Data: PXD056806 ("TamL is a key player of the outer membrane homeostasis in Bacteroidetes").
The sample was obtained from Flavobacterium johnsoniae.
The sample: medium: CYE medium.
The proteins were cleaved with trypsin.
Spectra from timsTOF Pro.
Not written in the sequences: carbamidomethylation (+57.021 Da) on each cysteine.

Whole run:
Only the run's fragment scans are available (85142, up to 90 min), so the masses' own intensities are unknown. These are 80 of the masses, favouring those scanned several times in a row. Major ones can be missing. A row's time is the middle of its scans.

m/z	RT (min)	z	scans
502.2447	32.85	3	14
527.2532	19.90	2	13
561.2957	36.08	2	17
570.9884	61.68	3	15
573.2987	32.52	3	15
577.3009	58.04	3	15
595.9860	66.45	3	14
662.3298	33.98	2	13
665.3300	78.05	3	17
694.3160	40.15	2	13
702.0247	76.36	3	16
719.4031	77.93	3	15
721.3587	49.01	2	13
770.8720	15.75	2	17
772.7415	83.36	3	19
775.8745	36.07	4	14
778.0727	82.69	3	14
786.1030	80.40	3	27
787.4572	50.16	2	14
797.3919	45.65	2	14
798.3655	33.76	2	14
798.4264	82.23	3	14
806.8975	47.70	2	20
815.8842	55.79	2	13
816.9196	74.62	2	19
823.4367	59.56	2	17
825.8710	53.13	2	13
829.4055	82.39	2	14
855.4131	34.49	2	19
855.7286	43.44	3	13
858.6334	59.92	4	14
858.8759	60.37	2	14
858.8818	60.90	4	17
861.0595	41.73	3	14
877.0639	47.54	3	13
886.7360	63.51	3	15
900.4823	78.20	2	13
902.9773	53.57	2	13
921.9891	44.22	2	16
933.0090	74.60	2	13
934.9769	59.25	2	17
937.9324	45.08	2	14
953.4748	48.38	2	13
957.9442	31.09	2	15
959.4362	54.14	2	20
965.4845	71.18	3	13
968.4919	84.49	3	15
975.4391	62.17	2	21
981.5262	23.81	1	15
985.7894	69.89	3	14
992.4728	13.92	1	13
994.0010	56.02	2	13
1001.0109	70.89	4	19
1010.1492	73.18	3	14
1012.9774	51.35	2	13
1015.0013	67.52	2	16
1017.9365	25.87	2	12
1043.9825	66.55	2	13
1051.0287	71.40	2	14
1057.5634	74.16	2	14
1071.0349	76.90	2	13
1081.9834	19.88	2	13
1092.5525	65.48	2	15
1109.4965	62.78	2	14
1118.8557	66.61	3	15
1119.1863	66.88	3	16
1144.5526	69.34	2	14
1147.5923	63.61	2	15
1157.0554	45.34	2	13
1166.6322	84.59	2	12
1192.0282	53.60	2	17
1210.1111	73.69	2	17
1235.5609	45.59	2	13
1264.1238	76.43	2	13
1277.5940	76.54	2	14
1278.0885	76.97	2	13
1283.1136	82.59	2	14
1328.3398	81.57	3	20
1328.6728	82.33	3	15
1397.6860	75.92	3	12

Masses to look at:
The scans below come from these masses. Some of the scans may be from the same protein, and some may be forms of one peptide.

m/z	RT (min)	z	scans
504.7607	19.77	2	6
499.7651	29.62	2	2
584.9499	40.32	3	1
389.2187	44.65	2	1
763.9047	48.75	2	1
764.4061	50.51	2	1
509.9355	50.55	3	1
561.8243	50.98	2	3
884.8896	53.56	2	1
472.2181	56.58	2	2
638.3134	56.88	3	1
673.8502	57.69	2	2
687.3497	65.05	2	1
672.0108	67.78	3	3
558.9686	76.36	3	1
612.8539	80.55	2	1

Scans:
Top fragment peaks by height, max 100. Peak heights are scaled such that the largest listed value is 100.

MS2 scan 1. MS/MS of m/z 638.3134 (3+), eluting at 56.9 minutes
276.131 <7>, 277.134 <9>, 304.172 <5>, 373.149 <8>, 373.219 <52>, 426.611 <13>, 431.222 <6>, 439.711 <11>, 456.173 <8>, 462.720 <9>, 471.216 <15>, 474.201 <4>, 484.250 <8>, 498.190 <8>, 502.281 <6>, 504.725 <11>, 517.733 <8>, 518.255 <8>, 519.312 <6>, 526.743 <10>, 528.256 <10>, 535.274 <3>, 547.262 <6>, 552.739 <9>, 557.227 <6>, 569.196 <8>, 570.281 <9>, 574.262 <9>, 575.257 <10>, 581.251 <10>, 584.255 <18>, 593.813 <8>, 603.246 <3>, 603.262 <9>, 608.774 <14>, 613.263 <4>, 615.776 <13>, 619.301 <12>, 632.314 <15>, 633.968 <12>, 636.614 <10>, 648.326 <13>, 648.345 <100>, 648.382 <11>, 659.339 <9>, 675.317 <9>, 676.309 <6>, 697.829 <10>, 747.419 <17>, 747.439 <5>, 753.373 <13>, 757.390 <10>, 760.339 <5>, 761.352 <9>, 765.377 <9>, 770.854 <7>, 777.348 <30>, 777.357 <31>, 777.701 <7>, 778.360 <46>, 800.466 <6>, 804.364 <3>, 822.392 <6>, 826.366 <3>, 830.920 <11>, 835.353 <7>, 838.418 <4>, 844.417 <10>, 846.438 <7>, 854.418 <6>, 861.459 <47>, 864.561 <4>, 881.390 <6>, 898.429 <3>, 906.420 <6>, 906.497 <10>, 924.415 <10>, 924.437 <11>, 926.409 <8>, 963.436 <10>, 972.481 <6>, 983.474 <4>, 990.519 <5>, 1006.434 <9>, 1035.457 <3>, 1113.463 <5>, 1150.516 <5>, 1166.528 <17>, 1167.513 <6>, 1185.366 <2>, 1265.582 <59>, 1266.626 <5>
Marked peaks: 373.219 y3 +PTR, 648.345 y5 +FQ, 747.419 y6 +V, 861.459 y7 +N, 304.172 b2 +FR, 547.262 b4 +EN, 676.309 b5 +E, 777.348 b6 +T, 924.415 b7 +F, 462.720 b7(2+), 526.743 b8(2+) +Q, 1166.528 b9 +N, 1265.582 b10 +V, 770.854 b12(2+) +FQ, 484.250 y4-NH3, 844.417 y7-NH3, 972.481 y8-NH3, 675.317 y11-NH3(2+), 760.339 b6-NH3, 906.420 b7-H2O, 1035.457 b8-NH3, 517.733 b8-H2O(2+), 575.257 b9-NH3(2+), 697.829 b11-H2O(2+), 632.314 precursor-H2O(3+)
Candidate: FRENETFQNVFQPTR [very strong]
Source protein: tRNA (guanine-N(7)-)-methyltransferase (trmB, A0A1M5GXB0)

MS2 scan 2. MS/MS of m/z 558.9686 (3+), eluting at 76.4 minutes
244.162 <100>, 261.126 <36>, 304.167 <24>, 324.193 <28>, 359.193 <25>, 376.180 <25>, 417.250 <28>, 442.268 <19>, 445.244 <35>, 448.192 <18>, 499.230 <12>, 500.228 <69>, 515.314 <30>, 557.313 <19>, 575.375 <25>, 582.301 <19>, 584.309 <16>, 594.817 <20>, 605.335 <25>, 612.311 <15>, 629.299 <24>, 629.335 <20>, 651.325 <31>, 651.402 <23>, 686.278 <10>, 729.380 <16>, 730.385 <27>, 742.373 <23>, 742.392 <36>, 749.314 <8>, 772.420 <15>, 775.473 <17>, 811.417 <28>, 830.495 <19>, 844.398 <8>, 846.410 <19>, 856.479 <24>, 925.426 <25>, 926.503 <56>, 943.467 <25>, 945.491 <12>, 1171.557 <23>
Marked peaks: 244.162 y2 +PK, 359.193 y3 +D, 605.335 y5 +FV, 742.392 y6 +H, 926.503 y8 +AI, 651.325 y11(2+) +DPY, 445.244 int. PYAI, 499.230 int. HFVD, 582.301 int. PYAIH
Candidate: LFLDPYAIHFVDPK [strong]
Source protein: S-adenosyl-L-methionine-dependent methyltransferase (Fjoh_1821, A5FIW1)

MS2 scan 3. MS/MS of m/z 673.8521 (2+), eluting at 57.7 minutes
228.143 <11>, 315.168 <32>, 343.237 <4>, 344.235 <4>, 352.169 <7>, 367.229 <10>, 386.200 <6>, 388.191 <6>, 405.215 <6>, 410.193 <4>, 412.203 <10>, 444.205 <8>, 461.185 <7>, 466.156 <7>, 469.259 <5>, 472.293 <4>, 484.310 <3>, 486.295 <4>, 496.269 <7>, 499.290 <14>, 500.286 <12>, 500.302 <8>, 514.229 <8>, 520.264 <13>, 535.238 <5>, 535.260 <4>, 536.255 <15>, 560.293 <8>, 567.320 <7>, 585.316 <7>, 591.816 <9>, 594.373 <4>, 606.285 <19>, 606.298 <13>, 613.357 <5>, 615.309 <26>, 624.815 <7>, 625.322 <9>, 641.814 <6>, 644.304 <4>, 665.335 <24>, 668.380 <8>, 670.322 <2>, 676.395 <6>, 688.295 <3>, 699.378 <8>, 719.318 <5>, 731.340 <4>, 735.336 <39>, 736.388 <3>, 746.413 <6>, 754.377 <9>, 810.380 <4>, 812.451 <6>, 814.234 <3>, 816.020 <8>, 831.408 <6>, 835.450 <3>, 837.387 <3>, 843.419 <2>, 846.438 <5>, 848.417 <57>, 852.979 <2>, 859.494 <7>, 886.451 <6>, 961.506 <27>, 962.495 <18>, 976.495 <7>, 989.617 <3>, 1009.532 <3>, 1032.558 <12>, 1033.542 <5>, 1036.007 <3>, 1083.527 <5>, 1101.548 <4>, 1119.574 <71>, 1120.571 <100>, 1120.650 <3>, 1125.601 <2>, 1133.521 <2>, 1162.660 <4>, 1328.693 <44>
Marked peaks: 535.260 y4, 606.285 y5 +A, 735.336 y6 +E, 848.417 y7 +L, 961.506 y8 +L, 1032.558 y9 +A, 1119.574 y10 +S, 560.293 y10(2+), 315.168 b3 +VQS, 386.200 b4 +A, 499.290 b5 +L, 812.451 b8 +LEA, 1101.548 y10-H2O, 615.309 y11-H2O(2+), 594.373 b6-H2O, 665.335 precursor-NH3(2+)
Candidate: VQSALLEAMQEK [very strong]
Source protein: MoxR-like ATPase (SAMN05444388_10999, A0A1M6P134)

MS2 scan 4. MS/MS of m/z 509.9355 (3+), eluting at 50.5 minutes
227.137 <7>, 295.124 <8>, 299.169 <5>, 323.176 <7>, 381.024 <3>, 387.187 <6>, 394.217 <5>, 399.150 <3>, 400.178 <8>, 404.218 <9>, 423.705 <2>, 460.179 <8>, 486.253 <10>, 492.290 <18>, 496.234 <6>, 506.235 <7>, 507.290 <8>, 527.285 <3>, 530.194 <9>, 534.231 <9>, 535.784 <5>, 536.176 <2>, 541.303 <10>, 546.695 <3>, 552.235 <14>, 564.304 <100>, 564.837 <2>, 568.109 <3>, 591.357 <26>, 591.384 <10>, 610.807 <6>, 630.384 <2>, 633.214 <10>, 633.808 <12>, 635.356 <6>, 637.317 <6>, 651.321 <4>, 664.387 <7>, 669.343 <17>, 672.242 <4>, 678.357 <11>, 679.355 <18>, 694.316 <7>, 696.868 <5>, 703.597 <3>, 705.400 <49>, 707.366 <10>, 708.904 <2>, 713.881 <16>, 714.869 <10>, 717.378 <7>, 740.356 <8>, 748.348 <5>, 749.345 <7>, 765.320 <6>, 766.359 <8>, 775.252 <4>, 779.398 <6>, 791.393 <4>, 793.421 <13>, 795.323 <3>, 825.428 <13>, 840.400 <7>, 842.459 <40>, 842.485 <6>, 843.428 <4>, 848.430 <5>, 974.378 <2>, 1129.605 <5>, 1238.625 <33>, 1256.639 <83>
Marked peaks: 492.290 y4, 591.357 y5 +V, 705.400 y6 +N, 842.459 y7 +H, 564.304 y10(2+) +N(+0.98)GL, 1256.639 y11 +E, 678.357 y12(2+) +V, 713.881 y13(2+) +A, 825.428 y7-NH3, 1238.625 y11-H2O, 669.343 y12-H2O(2+)
Candidate: TAVEN(+0.98)GLHNVAFVR [strong]
Source protein: tRNA (guanine-N(7)-)-methyltransferase (trmB, A0A1M5GXB0)

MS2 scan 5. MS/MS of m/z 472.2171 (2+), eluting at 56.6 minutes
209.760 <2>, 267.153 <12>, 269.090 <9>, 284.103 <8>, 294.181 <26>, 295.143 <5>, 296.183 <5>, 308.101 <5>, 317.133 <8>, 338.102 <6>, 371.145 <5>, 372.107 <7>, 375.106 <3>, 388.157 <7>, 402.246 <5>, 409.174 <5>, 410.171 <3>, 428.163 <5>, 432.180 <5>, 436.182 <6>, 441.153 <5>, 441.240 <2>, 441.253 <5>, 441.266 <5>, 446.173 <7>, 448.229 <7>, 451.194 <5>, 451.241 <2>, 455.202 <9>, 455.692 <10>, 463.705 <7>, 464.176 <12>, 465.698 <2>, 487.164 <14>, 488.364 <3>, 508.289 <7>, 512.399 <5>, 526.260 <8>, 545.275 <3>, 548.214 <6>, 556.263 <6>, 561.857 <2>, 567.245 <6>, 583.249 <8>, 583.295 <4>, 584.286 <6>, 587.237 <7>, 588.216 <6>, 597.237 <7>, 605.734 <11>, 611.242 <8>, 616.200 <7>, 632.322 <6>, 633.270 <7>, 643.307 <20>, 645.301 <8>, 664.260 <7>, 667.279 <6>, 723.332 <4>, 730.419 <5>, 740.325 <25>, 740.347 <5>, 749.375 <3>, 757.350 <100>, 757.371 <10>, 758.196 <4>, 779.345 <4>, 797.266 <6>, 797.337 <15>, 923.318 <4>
Marked peaks: 294.181 y2 +FK, 441.253 y3 +F, 643.307 y5 +SD, 757.350 y6 +N, 388.157 b3 +WNS, 797.337 b6 +DFF, 740.325 y6-NH3, 284.103 b2-NH3, 463.705 precursor-NH3(2+), 410.171 int. DFF, 464.176 int. NSDF
Candidate: WNSDFFK [very strong]
Source protein: tRNA (guanine-N(7)-)-methyltransferase (trmB, A0A1M5GXB0)

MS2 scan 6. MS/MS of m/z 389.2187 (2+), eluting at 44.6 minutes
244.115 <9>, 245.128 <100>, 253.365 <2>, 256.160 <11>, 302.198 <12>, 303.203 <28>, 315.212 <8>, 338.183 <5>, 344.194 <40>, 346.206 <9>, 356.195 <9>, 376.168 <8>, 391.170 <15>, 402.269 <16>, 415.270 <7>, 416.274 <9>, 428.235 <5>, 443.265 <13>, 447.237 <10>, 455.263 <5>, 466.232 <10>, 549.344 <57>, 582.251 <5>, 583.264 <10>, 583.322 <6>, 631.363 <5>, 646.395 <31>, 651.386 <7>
Marked peaks: 303.203 y3 +VGK, 402.269 y4 +V, 549.344 y5 +F, 646.395 y6 +P, 376.168 b3 +MPF, 344.194 int. PFV, 443.265 int. PFVV
Candidate: MPFVVGK [very strong]
Source protein: Zinc metalloprotease (SAMN05444388_101779, A0A1M5HB67)

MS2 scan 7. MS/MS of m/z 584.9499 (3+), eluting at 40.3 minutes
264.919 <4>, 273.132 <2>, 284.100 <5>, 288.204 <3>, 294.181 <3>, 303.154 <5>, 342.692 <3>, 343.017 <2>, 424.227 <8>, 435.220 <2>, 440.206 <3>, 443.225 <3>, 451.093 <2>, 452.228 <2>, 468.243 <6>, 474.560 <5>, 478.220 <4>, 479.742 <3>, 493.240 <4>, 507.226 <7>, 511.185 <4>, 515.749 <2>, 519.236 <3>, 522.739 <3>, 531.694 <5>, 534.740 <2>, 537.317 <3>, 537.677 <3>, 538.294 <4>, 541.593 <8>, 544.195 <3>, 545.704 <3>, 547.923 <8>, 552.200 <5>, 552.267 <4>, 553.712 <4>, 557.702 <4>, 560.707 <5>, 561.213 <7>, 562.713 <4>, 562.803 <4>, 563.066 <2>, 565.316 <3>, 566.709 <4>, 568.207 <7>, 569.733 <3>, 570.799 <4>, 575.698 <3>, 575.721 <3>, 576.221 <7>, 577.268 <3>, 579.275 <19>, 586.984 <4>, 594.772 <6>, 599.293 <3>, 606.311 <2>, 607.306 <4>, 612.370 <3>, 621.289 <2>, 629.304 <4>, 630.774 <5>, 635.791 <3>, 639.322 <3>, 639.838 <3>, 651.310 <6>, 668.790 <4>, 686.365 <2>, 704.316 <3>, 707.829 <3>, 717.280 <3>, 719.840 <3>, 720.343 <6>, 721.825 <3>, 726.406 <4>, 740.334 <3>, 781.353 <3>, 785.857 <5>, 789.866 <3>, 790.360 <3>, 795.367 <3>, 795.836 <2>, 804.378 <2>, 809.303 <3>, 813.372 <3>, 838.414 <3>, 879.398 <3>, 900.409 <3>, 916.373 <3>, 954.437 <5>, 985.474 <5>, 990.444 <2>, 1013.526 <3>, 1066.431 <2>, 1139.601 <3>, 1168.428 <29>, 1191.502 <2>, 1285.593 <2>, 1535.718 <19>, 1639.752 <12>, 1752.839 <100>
Marked peaks: 294.181 y2 +FK, 468.243 y4 +SS, 303.154 y5(2+) +H, 954.437 y8 +GEY, 594.772 y10(2+) +FS, 651.310 y11(2+) +I, 719.840 y12(2+) +H, 1639.752 y14 +SN, 452.228 b4, 565.316 b5 +I, 985.474 b9, 493.240 b9(2+), 1285.593 b11 +YH, 879.398 y7-H2O, 440.206 y7-H2O(2+), 838.414 b8-H2O, 721.825 b13-NH3(2+), 424.227 a4, 537.317 a5, 579.275 precursor-NH3(3+), 1752.839 precursor
Candidate: LSNHIFSGEYHSSFK [very strong]
Source protein: VWFA domain-containing protein (SAMN05444388_10998, A0A1M5S2Z8)

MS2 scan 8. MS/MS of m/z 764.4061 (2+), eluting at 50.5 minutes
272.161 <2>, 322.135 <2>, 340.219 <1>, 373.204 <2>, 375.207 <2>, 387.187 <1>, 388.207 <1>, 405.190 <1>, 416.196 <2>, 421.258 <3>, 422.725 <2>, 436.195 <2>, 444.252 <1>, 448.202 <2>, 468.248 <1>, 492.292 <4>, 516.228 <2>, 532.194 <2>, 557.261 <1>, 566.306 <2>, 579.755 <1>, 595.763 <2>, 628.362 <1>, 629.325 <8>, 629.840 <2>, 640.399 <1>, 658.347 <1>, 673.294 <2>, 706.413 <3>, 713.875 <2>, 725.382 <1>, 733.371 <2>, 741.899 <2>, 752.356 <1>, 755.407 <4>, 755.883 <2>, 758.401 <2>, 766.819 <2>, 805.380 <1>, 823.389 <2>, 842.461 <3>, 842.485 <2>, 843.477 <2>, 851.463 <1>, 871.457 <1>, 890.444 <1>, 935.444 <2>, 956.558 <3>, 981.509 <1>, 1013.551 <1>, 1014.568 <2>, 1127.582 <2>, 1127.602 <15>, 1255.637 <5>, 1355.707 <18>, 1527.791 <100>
Same neutral mass as scan 4, at another charge and at about the same time. Shared peaks include scan 4's y4, y7 and y13(2+).
Marked peaks: 421.258 y3 +FVR, 492.292 y4 +A, 842.461 y7 +HNV, 1127.602 y10 +N(+0.98)GL, 1355.707 y12 +VE, 713.875 y13(2+) +A, 272.161 b3 +TAV, 516.228 b5 +EN(+0.98), 823.389 b8 +GLH, 805.380 b8-H2O, 755.407 precursor-H2O(2+), 755.883 precursor-NH3(2+), 1527.791 precursor
Candidate: TAVEN(+0.98)GLHNVAFVR [moderate]
Source protein: tRNA (guanine-N(7)-)-methyltransferase (trmB, A0A1M5GXB0), if the peptide is right

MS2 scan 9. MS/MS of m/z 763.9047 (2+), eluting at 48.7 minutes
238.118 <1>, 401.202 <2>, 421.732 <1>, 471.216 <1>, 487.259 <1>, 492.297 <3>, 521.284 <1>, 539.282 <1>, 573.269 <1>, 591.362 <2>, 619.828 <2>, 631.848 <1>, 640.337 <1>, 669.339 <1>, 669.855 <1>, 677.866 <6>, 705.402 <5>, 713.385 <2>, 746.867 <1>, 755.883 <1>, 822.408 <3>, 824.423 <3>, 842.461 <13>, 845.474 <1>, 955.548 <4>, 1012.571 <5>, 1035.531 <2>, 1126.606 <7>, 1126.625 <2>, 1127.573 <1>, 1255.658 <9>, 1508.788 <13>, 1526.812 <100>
Compared with scan 4, the neutral mass is about 0.99 Da lighter. The peaks in common include that scan's y4, y5, y6 and y7. Shifted by that mass, divided by the ion's charge: scan 4's y11 to 1255.658, y12(2+) to 677.866, y13(2+) to 713.385.
Marked peaks: 492.297 y4, 591.362 y5 +V, 705.402 y6 +N, 842.461 y7 +H, 421.732 y7(2+), 955.548 y8 +L, 1012.571 y9 +G, 1126.606 y10 +N, 1255.658 y11 +E, 677.866 y12(2+) +V, 713.385 y13(2+) +A, 401.202 b4, 822.408 b8, 1035.531 b10 +NV, 619.828 y11-NH3(2+), 669.339 y12-NH3(2+), 1526.812 precursor
Candidate: TAVENGLHNVAFVR [very strong]
Source protein: tRNA (guanine-N(7)-)-methyltransferase (trmB, A0A1M5GXB0)

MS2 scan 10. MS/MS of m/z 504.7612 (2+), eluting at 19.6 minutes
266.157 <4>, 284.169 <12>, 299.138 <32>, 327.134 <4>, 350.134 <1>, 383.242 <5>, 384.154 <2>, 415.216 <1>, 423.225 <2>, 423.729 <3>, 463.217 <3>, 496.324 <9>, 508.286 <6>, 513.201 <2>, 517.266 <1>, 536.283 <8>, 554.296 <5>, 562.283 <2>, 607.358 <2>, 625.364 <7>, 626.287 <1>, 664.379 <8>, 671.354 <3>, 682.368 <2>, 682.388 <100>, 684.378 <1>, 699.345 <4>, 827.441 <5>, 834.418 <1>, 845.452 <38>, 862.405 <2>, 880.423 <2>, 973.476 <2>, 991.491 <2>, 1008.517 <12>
Marked peaks: 284.169 y2 +HK, 383.242 y3 +V, 496.324 y4 +L, 625.364 y5 +E, 682.388 y6 +G, 845.452 y7 +Y, 423.225 y7(2+), 327.134 b2 +YY, 384.154 b3 +G, 513.201 b4 +E, 626.287 b5 +L, 862.405 b7 +VH, 607.358 y5-H2O, 664.379 y6-H2O, 827.441 y7-H2O, 299.138 a2, 834.418 a7, 1008.517 precursor, 350.134 int. YGE, 463.217 int. YGEL
Candidate: YYGELVHK [very strong]
Source protein: Succinate dehydrogenase / fumarate reductase cytochrome b subunit (SAMN05444388_109142, A0A1M5S6T2)

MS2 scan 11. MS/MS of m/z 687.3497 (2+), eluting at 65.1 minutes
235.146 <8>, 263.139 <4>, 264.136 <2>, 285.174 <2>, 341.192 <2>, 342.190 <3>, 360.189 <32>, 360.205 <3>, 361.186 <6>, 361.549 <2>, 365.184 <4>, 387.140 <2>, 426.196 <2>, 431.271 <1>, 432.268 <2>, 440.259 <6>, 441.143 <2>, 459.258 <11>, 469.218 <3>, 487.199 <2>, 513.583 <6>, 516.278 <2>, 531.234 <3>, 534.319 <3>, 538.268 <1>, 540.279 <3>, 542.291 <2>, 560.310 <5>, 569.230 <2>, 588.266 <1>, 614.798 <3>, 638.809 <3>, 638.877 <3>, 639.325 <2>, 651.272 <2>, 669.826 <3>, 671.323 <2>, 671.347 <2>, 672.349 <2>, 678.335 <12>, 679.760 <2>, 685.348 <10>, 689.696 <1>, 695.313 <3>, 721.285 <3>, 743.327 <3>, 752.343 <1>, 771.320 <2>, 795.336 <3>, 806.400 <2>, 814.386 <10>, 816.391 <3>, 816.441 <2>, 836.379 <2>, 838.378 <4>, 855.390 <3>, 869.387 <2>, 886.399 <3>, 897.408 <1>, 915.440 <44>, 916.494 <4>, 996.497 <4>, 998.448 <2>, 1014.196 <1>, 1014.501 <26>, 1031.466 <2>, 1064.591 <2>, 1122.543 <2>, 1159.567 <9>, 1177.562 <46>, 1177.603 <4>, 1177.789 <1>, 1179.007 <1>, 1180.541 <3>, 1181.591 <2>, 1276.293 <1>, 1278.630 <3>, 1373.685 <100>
Marked peaks: 341.192 y3 +GHK, 440.259 y4 +V, 685.348 y6 +NM, 814.386 y7 +E, 915.440 y8 +T, 1014.501 y9 +V, 1177.562 y10 +Y, 638.809 y11(2+) +V, 360.189 b3 +PVY, 459.258 b4 +V, 560.310 b5 +T, 897.408 y8-H2O, 996.497 y9-H2O, 1159.567 y10-H2O, 542.291 b5-H2O, 671.347 b6-H2O, 678.335 precursor-H2O(2+), 1373.685 precursor, 263.139 int. VY
Candidate: PVYVTENMVGHK [very strong]
Source protein: Small ribosomal subunit protein uS19 (rpsS, A5FMZ6)

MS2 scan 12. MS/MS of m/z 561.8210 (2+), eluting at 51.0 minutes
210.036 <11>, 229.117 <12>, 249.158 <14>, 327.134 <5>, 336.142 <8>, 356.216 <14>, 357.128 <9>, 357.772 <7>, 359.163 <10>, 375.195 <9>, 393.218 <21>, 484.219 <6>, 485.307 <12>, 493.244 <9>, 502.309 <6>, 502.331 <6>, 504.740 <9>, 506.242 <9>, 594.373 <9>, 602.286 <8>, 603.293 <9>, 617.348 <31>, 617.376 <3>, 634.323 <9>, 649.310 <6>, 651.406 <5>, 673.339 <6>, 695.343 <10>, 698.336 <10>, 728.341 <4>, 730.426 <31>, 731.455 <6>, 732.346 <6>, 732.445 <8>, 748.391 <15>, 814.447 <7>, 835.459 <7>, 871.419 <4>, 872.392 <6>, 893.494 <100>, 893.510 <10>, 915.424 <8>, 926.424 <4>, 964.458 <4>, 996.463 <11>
Marked peaks: 502.331 y4, 617.348 y5 +D, 730.426 y6 +I, 893.494 y7 +Y, 393.218 b3 +TKY, 732.346 b6-H2O, 356.216 int. ELL
Candidate: TKYIDELLK [very strong]
Source protein: S-adenosyl-L-methionine-dependent methyltransferase (Fjoh_1821, A5FIW1)

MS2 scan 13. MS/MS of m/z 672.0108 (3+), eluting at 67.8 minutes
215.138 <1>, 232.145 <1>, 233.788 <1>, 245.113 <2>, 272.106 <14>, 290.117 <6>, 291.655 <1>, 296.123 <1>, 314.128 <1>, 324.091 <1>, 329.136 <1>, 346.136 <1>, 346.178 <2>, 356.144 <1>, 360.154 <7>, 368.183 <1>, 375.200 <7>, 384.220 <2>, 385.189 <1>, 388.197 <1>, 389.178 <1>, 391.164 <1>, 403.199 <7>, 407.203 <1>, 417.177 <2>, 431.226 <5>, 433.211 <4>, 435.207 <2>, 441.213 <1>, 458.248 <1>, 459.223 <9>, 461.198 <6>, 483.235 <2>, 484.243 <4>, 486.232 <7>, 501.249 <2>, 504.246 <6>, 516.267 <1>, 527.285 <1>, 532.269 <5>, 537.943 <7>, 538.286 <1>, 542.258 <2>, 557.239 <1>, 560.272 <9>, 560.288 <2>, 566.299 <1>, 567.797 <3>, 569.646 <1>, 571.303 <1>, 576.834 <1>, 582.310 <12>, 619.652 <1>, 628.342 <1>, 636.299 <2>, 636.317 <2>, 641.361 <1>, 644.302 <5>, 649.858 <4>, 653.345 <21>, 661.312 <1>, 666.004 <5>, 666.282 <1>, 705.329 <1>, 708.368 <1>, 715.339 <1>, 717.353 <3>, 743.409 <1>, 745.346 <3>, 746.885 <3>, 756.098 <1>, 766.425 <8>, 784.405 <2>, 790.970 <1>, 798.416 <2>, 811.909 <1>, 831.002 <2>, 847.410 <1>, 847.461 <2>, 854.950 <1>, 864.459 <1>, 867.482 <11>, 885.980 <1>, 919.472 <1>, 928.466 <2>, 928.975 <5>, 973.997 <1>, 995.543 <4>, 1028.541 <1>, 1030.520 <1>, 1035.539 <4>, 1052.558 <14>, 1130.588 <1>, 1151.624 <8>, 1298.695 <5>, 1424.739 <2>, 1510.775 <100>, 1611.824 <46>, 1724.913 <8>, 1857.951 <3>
Marked peaks: 232.145 y2 +GR, 346.178 y3 +N, 483.235 y4 +H, 582.310 y5 +V, 291.655 y5(2+), 653.345 y6 +A, 766.425 y7 +I, 867.482 y8 +T, 995.543 y9 +Q, 1052.558 y10 +G, 1151.624 y11 +V, 1298.695 y12 +F, 649.858 y12(2+), 1510.775 y14 +PD, 1611.824 y15 +T, 1724.913 y16 +I, 928.466 y17(2+) +M, 290.117 b3 +ASM, 403.199 b4 +I, 504.246 b5 +T, 636.317 y6-NH3, 375.200 y7-NH3(2+), 1035.539 y10-NH3, 567.797 y11-NH3(2+), 746.885 y14-H2O(2+), 919.472 y17-H2O(2+), 272.106 b3-H2O, 385.189 b4-H2O, 486.232 b5-H2O, 666.004 precursor-H2O(3+), 215.138 int. IT, 360.154 int. PDF, 433.211 int. SMIT, 459.223 int. PDFV, 644.302 int. PDFVGQ
Candidate: ASMITPDFVGQTIAVHNGR [very strong]
Source protein: Small ribosomal subunit protein uS19 (rpsS, A5FMZ6)

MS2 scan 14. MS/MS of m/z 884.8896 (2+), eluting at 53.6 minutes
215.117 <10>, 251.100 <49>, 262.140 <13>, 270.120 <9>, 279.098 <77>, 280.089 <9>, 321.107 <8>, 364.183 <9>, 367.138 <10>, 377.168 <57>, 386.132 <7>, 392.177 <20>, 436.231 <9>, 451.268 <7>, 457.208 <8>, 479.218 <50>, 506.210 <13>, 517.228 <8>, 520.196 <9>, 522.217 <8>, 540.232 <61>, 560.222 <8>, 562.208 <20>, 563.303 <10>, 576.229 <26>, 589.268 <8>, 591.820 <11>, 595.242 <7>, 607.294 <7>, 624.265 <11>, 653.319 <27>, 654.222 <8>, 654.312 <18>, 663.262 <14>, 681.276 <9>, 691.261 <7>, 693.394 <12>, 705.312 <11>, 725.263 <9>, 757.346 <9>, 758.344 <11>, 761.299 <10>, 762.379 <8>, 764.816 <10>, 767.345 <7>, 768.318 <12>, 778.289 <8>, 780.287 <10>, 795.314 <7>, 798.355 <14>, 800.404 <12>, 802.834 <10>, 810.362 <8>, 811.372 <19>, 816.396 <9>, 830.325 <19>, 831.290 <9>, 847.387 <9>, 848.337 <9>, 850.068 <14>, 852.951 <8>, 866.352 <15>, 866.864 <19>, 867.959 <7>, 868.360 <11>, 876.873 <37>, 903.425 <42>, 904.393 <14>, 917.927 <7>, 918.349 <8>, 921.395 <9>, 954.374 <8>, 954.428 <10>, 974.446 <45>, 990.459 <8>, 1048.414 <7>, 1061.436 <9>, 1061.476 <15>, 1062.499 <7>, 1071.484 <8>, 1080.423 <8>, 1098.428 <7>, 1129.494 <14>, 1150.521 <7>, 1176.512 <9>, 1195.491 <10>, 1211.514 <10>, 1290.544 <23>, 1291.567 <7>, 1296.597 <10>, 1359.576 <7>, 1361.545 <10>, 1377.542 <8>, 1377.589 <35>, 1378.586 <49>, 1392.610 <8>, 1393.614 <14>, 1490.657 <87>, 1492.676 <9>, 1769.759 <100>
Marked peaks: 262.140 y2 +DK, 377.168 y3 +D, 540.232 y4 +Y, 653.319 y5 +I, 903.425 y7 +SY, 974.446 y8 +A, 1061.476 y9 +S, 1290.544 y11 +DN, 1377.589 y12 +S, 1490.657 y13 +I, 279.098 b2 +DY, 392.177 b3 +I, 479.218 b4 +S, 795.314 b7 +DNS, 866.352 b8 +A, 1392.610 b12, 522.217 y4-H2O, 798.355 y6-H2O, 1359.576 y12-H2O, 576.229 b5-H2O, 691.261 b6-NH3, 778.289 b7-NH3, 848.337 b8-H2O, 1098.428 b10-H2O, 1211.514 b11-H2O, 251.100 a2, 364.183 a3, 1378.586 y12 13C
Candidate: DYISDNSASYIYDDK [strong]
Source protein: Endonuclease/exonuclease/phosphatase domain-containing protein (Fjoh_3412, A5FED8)

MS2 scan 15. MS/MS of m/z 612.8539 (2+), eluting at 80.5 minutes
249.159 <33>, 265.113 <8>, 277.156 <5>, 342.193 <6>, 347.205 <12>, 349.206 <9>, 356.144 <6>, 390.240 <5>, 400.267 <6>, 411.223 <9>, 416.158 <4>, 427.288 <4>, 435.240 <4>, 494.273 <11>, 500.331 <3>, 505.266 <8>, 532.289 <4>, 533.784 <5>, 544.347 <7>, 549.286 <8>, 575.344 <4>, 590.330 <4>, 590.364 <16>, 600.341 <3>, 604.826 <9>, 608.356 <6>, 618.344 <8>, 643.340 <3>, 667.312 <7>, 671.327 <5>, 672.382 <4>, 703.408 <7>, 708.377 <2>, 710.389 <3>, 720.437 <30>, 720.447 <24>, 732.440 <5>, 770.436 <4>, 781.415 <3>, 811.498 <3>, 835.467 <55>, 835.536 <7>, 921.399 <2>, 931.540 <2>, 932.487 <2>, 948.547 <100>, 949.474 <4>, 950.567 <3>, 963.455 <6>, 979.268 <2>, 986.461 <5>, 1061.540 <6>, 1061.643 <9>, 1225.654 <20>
Marked peaks: 347.205 y3 +ATR, 494.273 y4 +F, 720.437 y6 +II, 835.467 y7 +D, 948.547 y8 +L, 1061.643 y9 +I, 277.156 b2 +YI, 390.240 b3 +L, 505.266 b4 +D, 618.344 b5 +I, 590.330 y5-NH3, 703.408 y6-NH3, 600.341 b5-H2O, 931.540 b8-H2O, 249.159 a2
Candidate: YILDIIFATR [very strong]
Source protein: MoxR-like ATPase (SAMN05444388_10999, A0A1M6P134)

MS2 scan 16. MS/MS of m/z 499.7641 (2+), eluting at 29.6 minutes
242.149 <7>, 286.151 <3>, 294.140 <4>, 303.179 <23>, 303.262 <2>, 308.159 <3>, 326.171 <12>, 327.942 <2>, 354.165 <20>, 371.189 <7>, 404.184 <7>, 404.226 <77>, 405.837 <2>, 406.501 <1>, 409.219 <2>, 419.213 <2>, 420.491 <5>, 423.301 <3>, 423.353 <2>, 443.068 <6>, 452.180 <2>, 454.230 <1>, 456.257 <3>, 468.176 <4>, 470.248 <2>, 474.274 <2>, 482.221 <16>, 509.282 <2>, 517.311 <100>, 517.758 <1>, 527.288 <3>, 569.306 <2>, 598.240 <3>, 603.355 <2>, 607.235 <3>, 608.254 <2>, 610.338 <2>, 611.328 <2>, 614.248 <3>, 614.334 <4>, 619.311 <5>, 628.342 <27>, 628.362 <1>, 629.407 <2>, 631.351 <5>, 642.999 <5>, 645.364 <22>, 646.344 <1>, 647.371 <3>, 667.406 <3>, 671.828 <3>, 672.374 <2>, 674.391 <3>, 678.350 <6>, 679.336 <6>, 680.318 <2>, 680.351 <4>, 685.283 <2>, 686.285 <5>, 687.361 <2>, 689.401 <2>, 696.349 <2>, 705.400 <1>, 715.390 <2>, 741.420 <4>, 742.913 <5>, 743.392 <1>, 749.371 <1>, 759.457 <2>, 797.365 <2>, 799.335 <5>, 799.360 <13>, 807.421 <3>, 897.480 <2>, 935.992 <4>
Marked peaks: no assignments
Candidate: none found

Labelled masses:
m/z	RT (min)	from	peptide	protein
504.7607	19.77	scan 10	YYGELVHK	Succinate dehydrogenase / fumarate reductase cytochrome b subunit (A0A1M5S6T2)
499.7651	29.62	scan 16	no label	-
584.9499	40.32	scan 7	LSNHIFSGEYHSSFK	VWFA domain-containing protein (A0A1M5S2Z8)
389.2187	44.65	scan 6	MPFVVGK	Zinc metalloprotease (A0A1M5HB67)
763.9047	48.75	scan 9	TAVENGLHNVAFVR	trmB
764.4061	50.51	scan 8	TAVEN(+0.98)GLHNVAFVR (uncertain)	trmB, if the peptide is right
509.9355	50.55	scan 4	TAVEN(+0.98)GLHNVAFVR	trmB
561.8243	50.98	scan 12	TKYIDELLK	S-adenosyl-L-methionine-dependent methyltransferase (A5FIW1)
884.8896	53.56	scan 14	DYISDNSASYIYDDK	Endonuclease/exonuclease/phosphatase domain-containing protein (A5FED8)
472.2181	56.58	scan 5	WNSDFFK	trmB
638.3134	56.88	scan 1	FRENETFQNVFQPTR	trmB
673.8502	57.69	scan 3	VQSALLEAMQEK	MoxR-like ATPase (A0A1M6P134)
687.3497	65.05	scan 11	PVYVTENMVGHK	rpsS
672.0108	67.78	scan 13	ASMITPDFVGQTIAVHNGR	rpsS
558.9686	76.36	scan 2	LFLDPYAIHFVDPK	S-adenosyl-L-methionine-dependent methyltransferase (A5FIW1)
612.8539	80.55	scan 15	YILDIIFATR	MoxR-like ATPase (A0A1M6P134)

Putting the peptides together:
- Scans 1, 4, 5 and 9: 3 peptides of tRNA (guanine-N(7)-)-methyltransferase (trmB, A0A1M5GXB0). These scans cover residues 10-24, 38-44 and 89-102 of its 225 residues. Scan 8 may belong here too.
- Scans 2 and 12: 2 peptides of S-adenosyl-L-methionine-dependent methyltransferase (Fjoh_1821, A5FIW1). These scans cover residues 29-42 and 78-86 of its 291 residues.
- Scans 3 and 15: 2 peptides of MoxR-like ATPase (SAMN05444388_10999, A0A1M6P134). These scans cover residues 131-142 and 239-248 of its 334 residues.
- Scans 11 and 13: 2 peptides of Small ribosomal subunit protein uS19 (rpsS, A5FMZ6). These scans cover residues 37-55 and 59-70 of its 92 residues.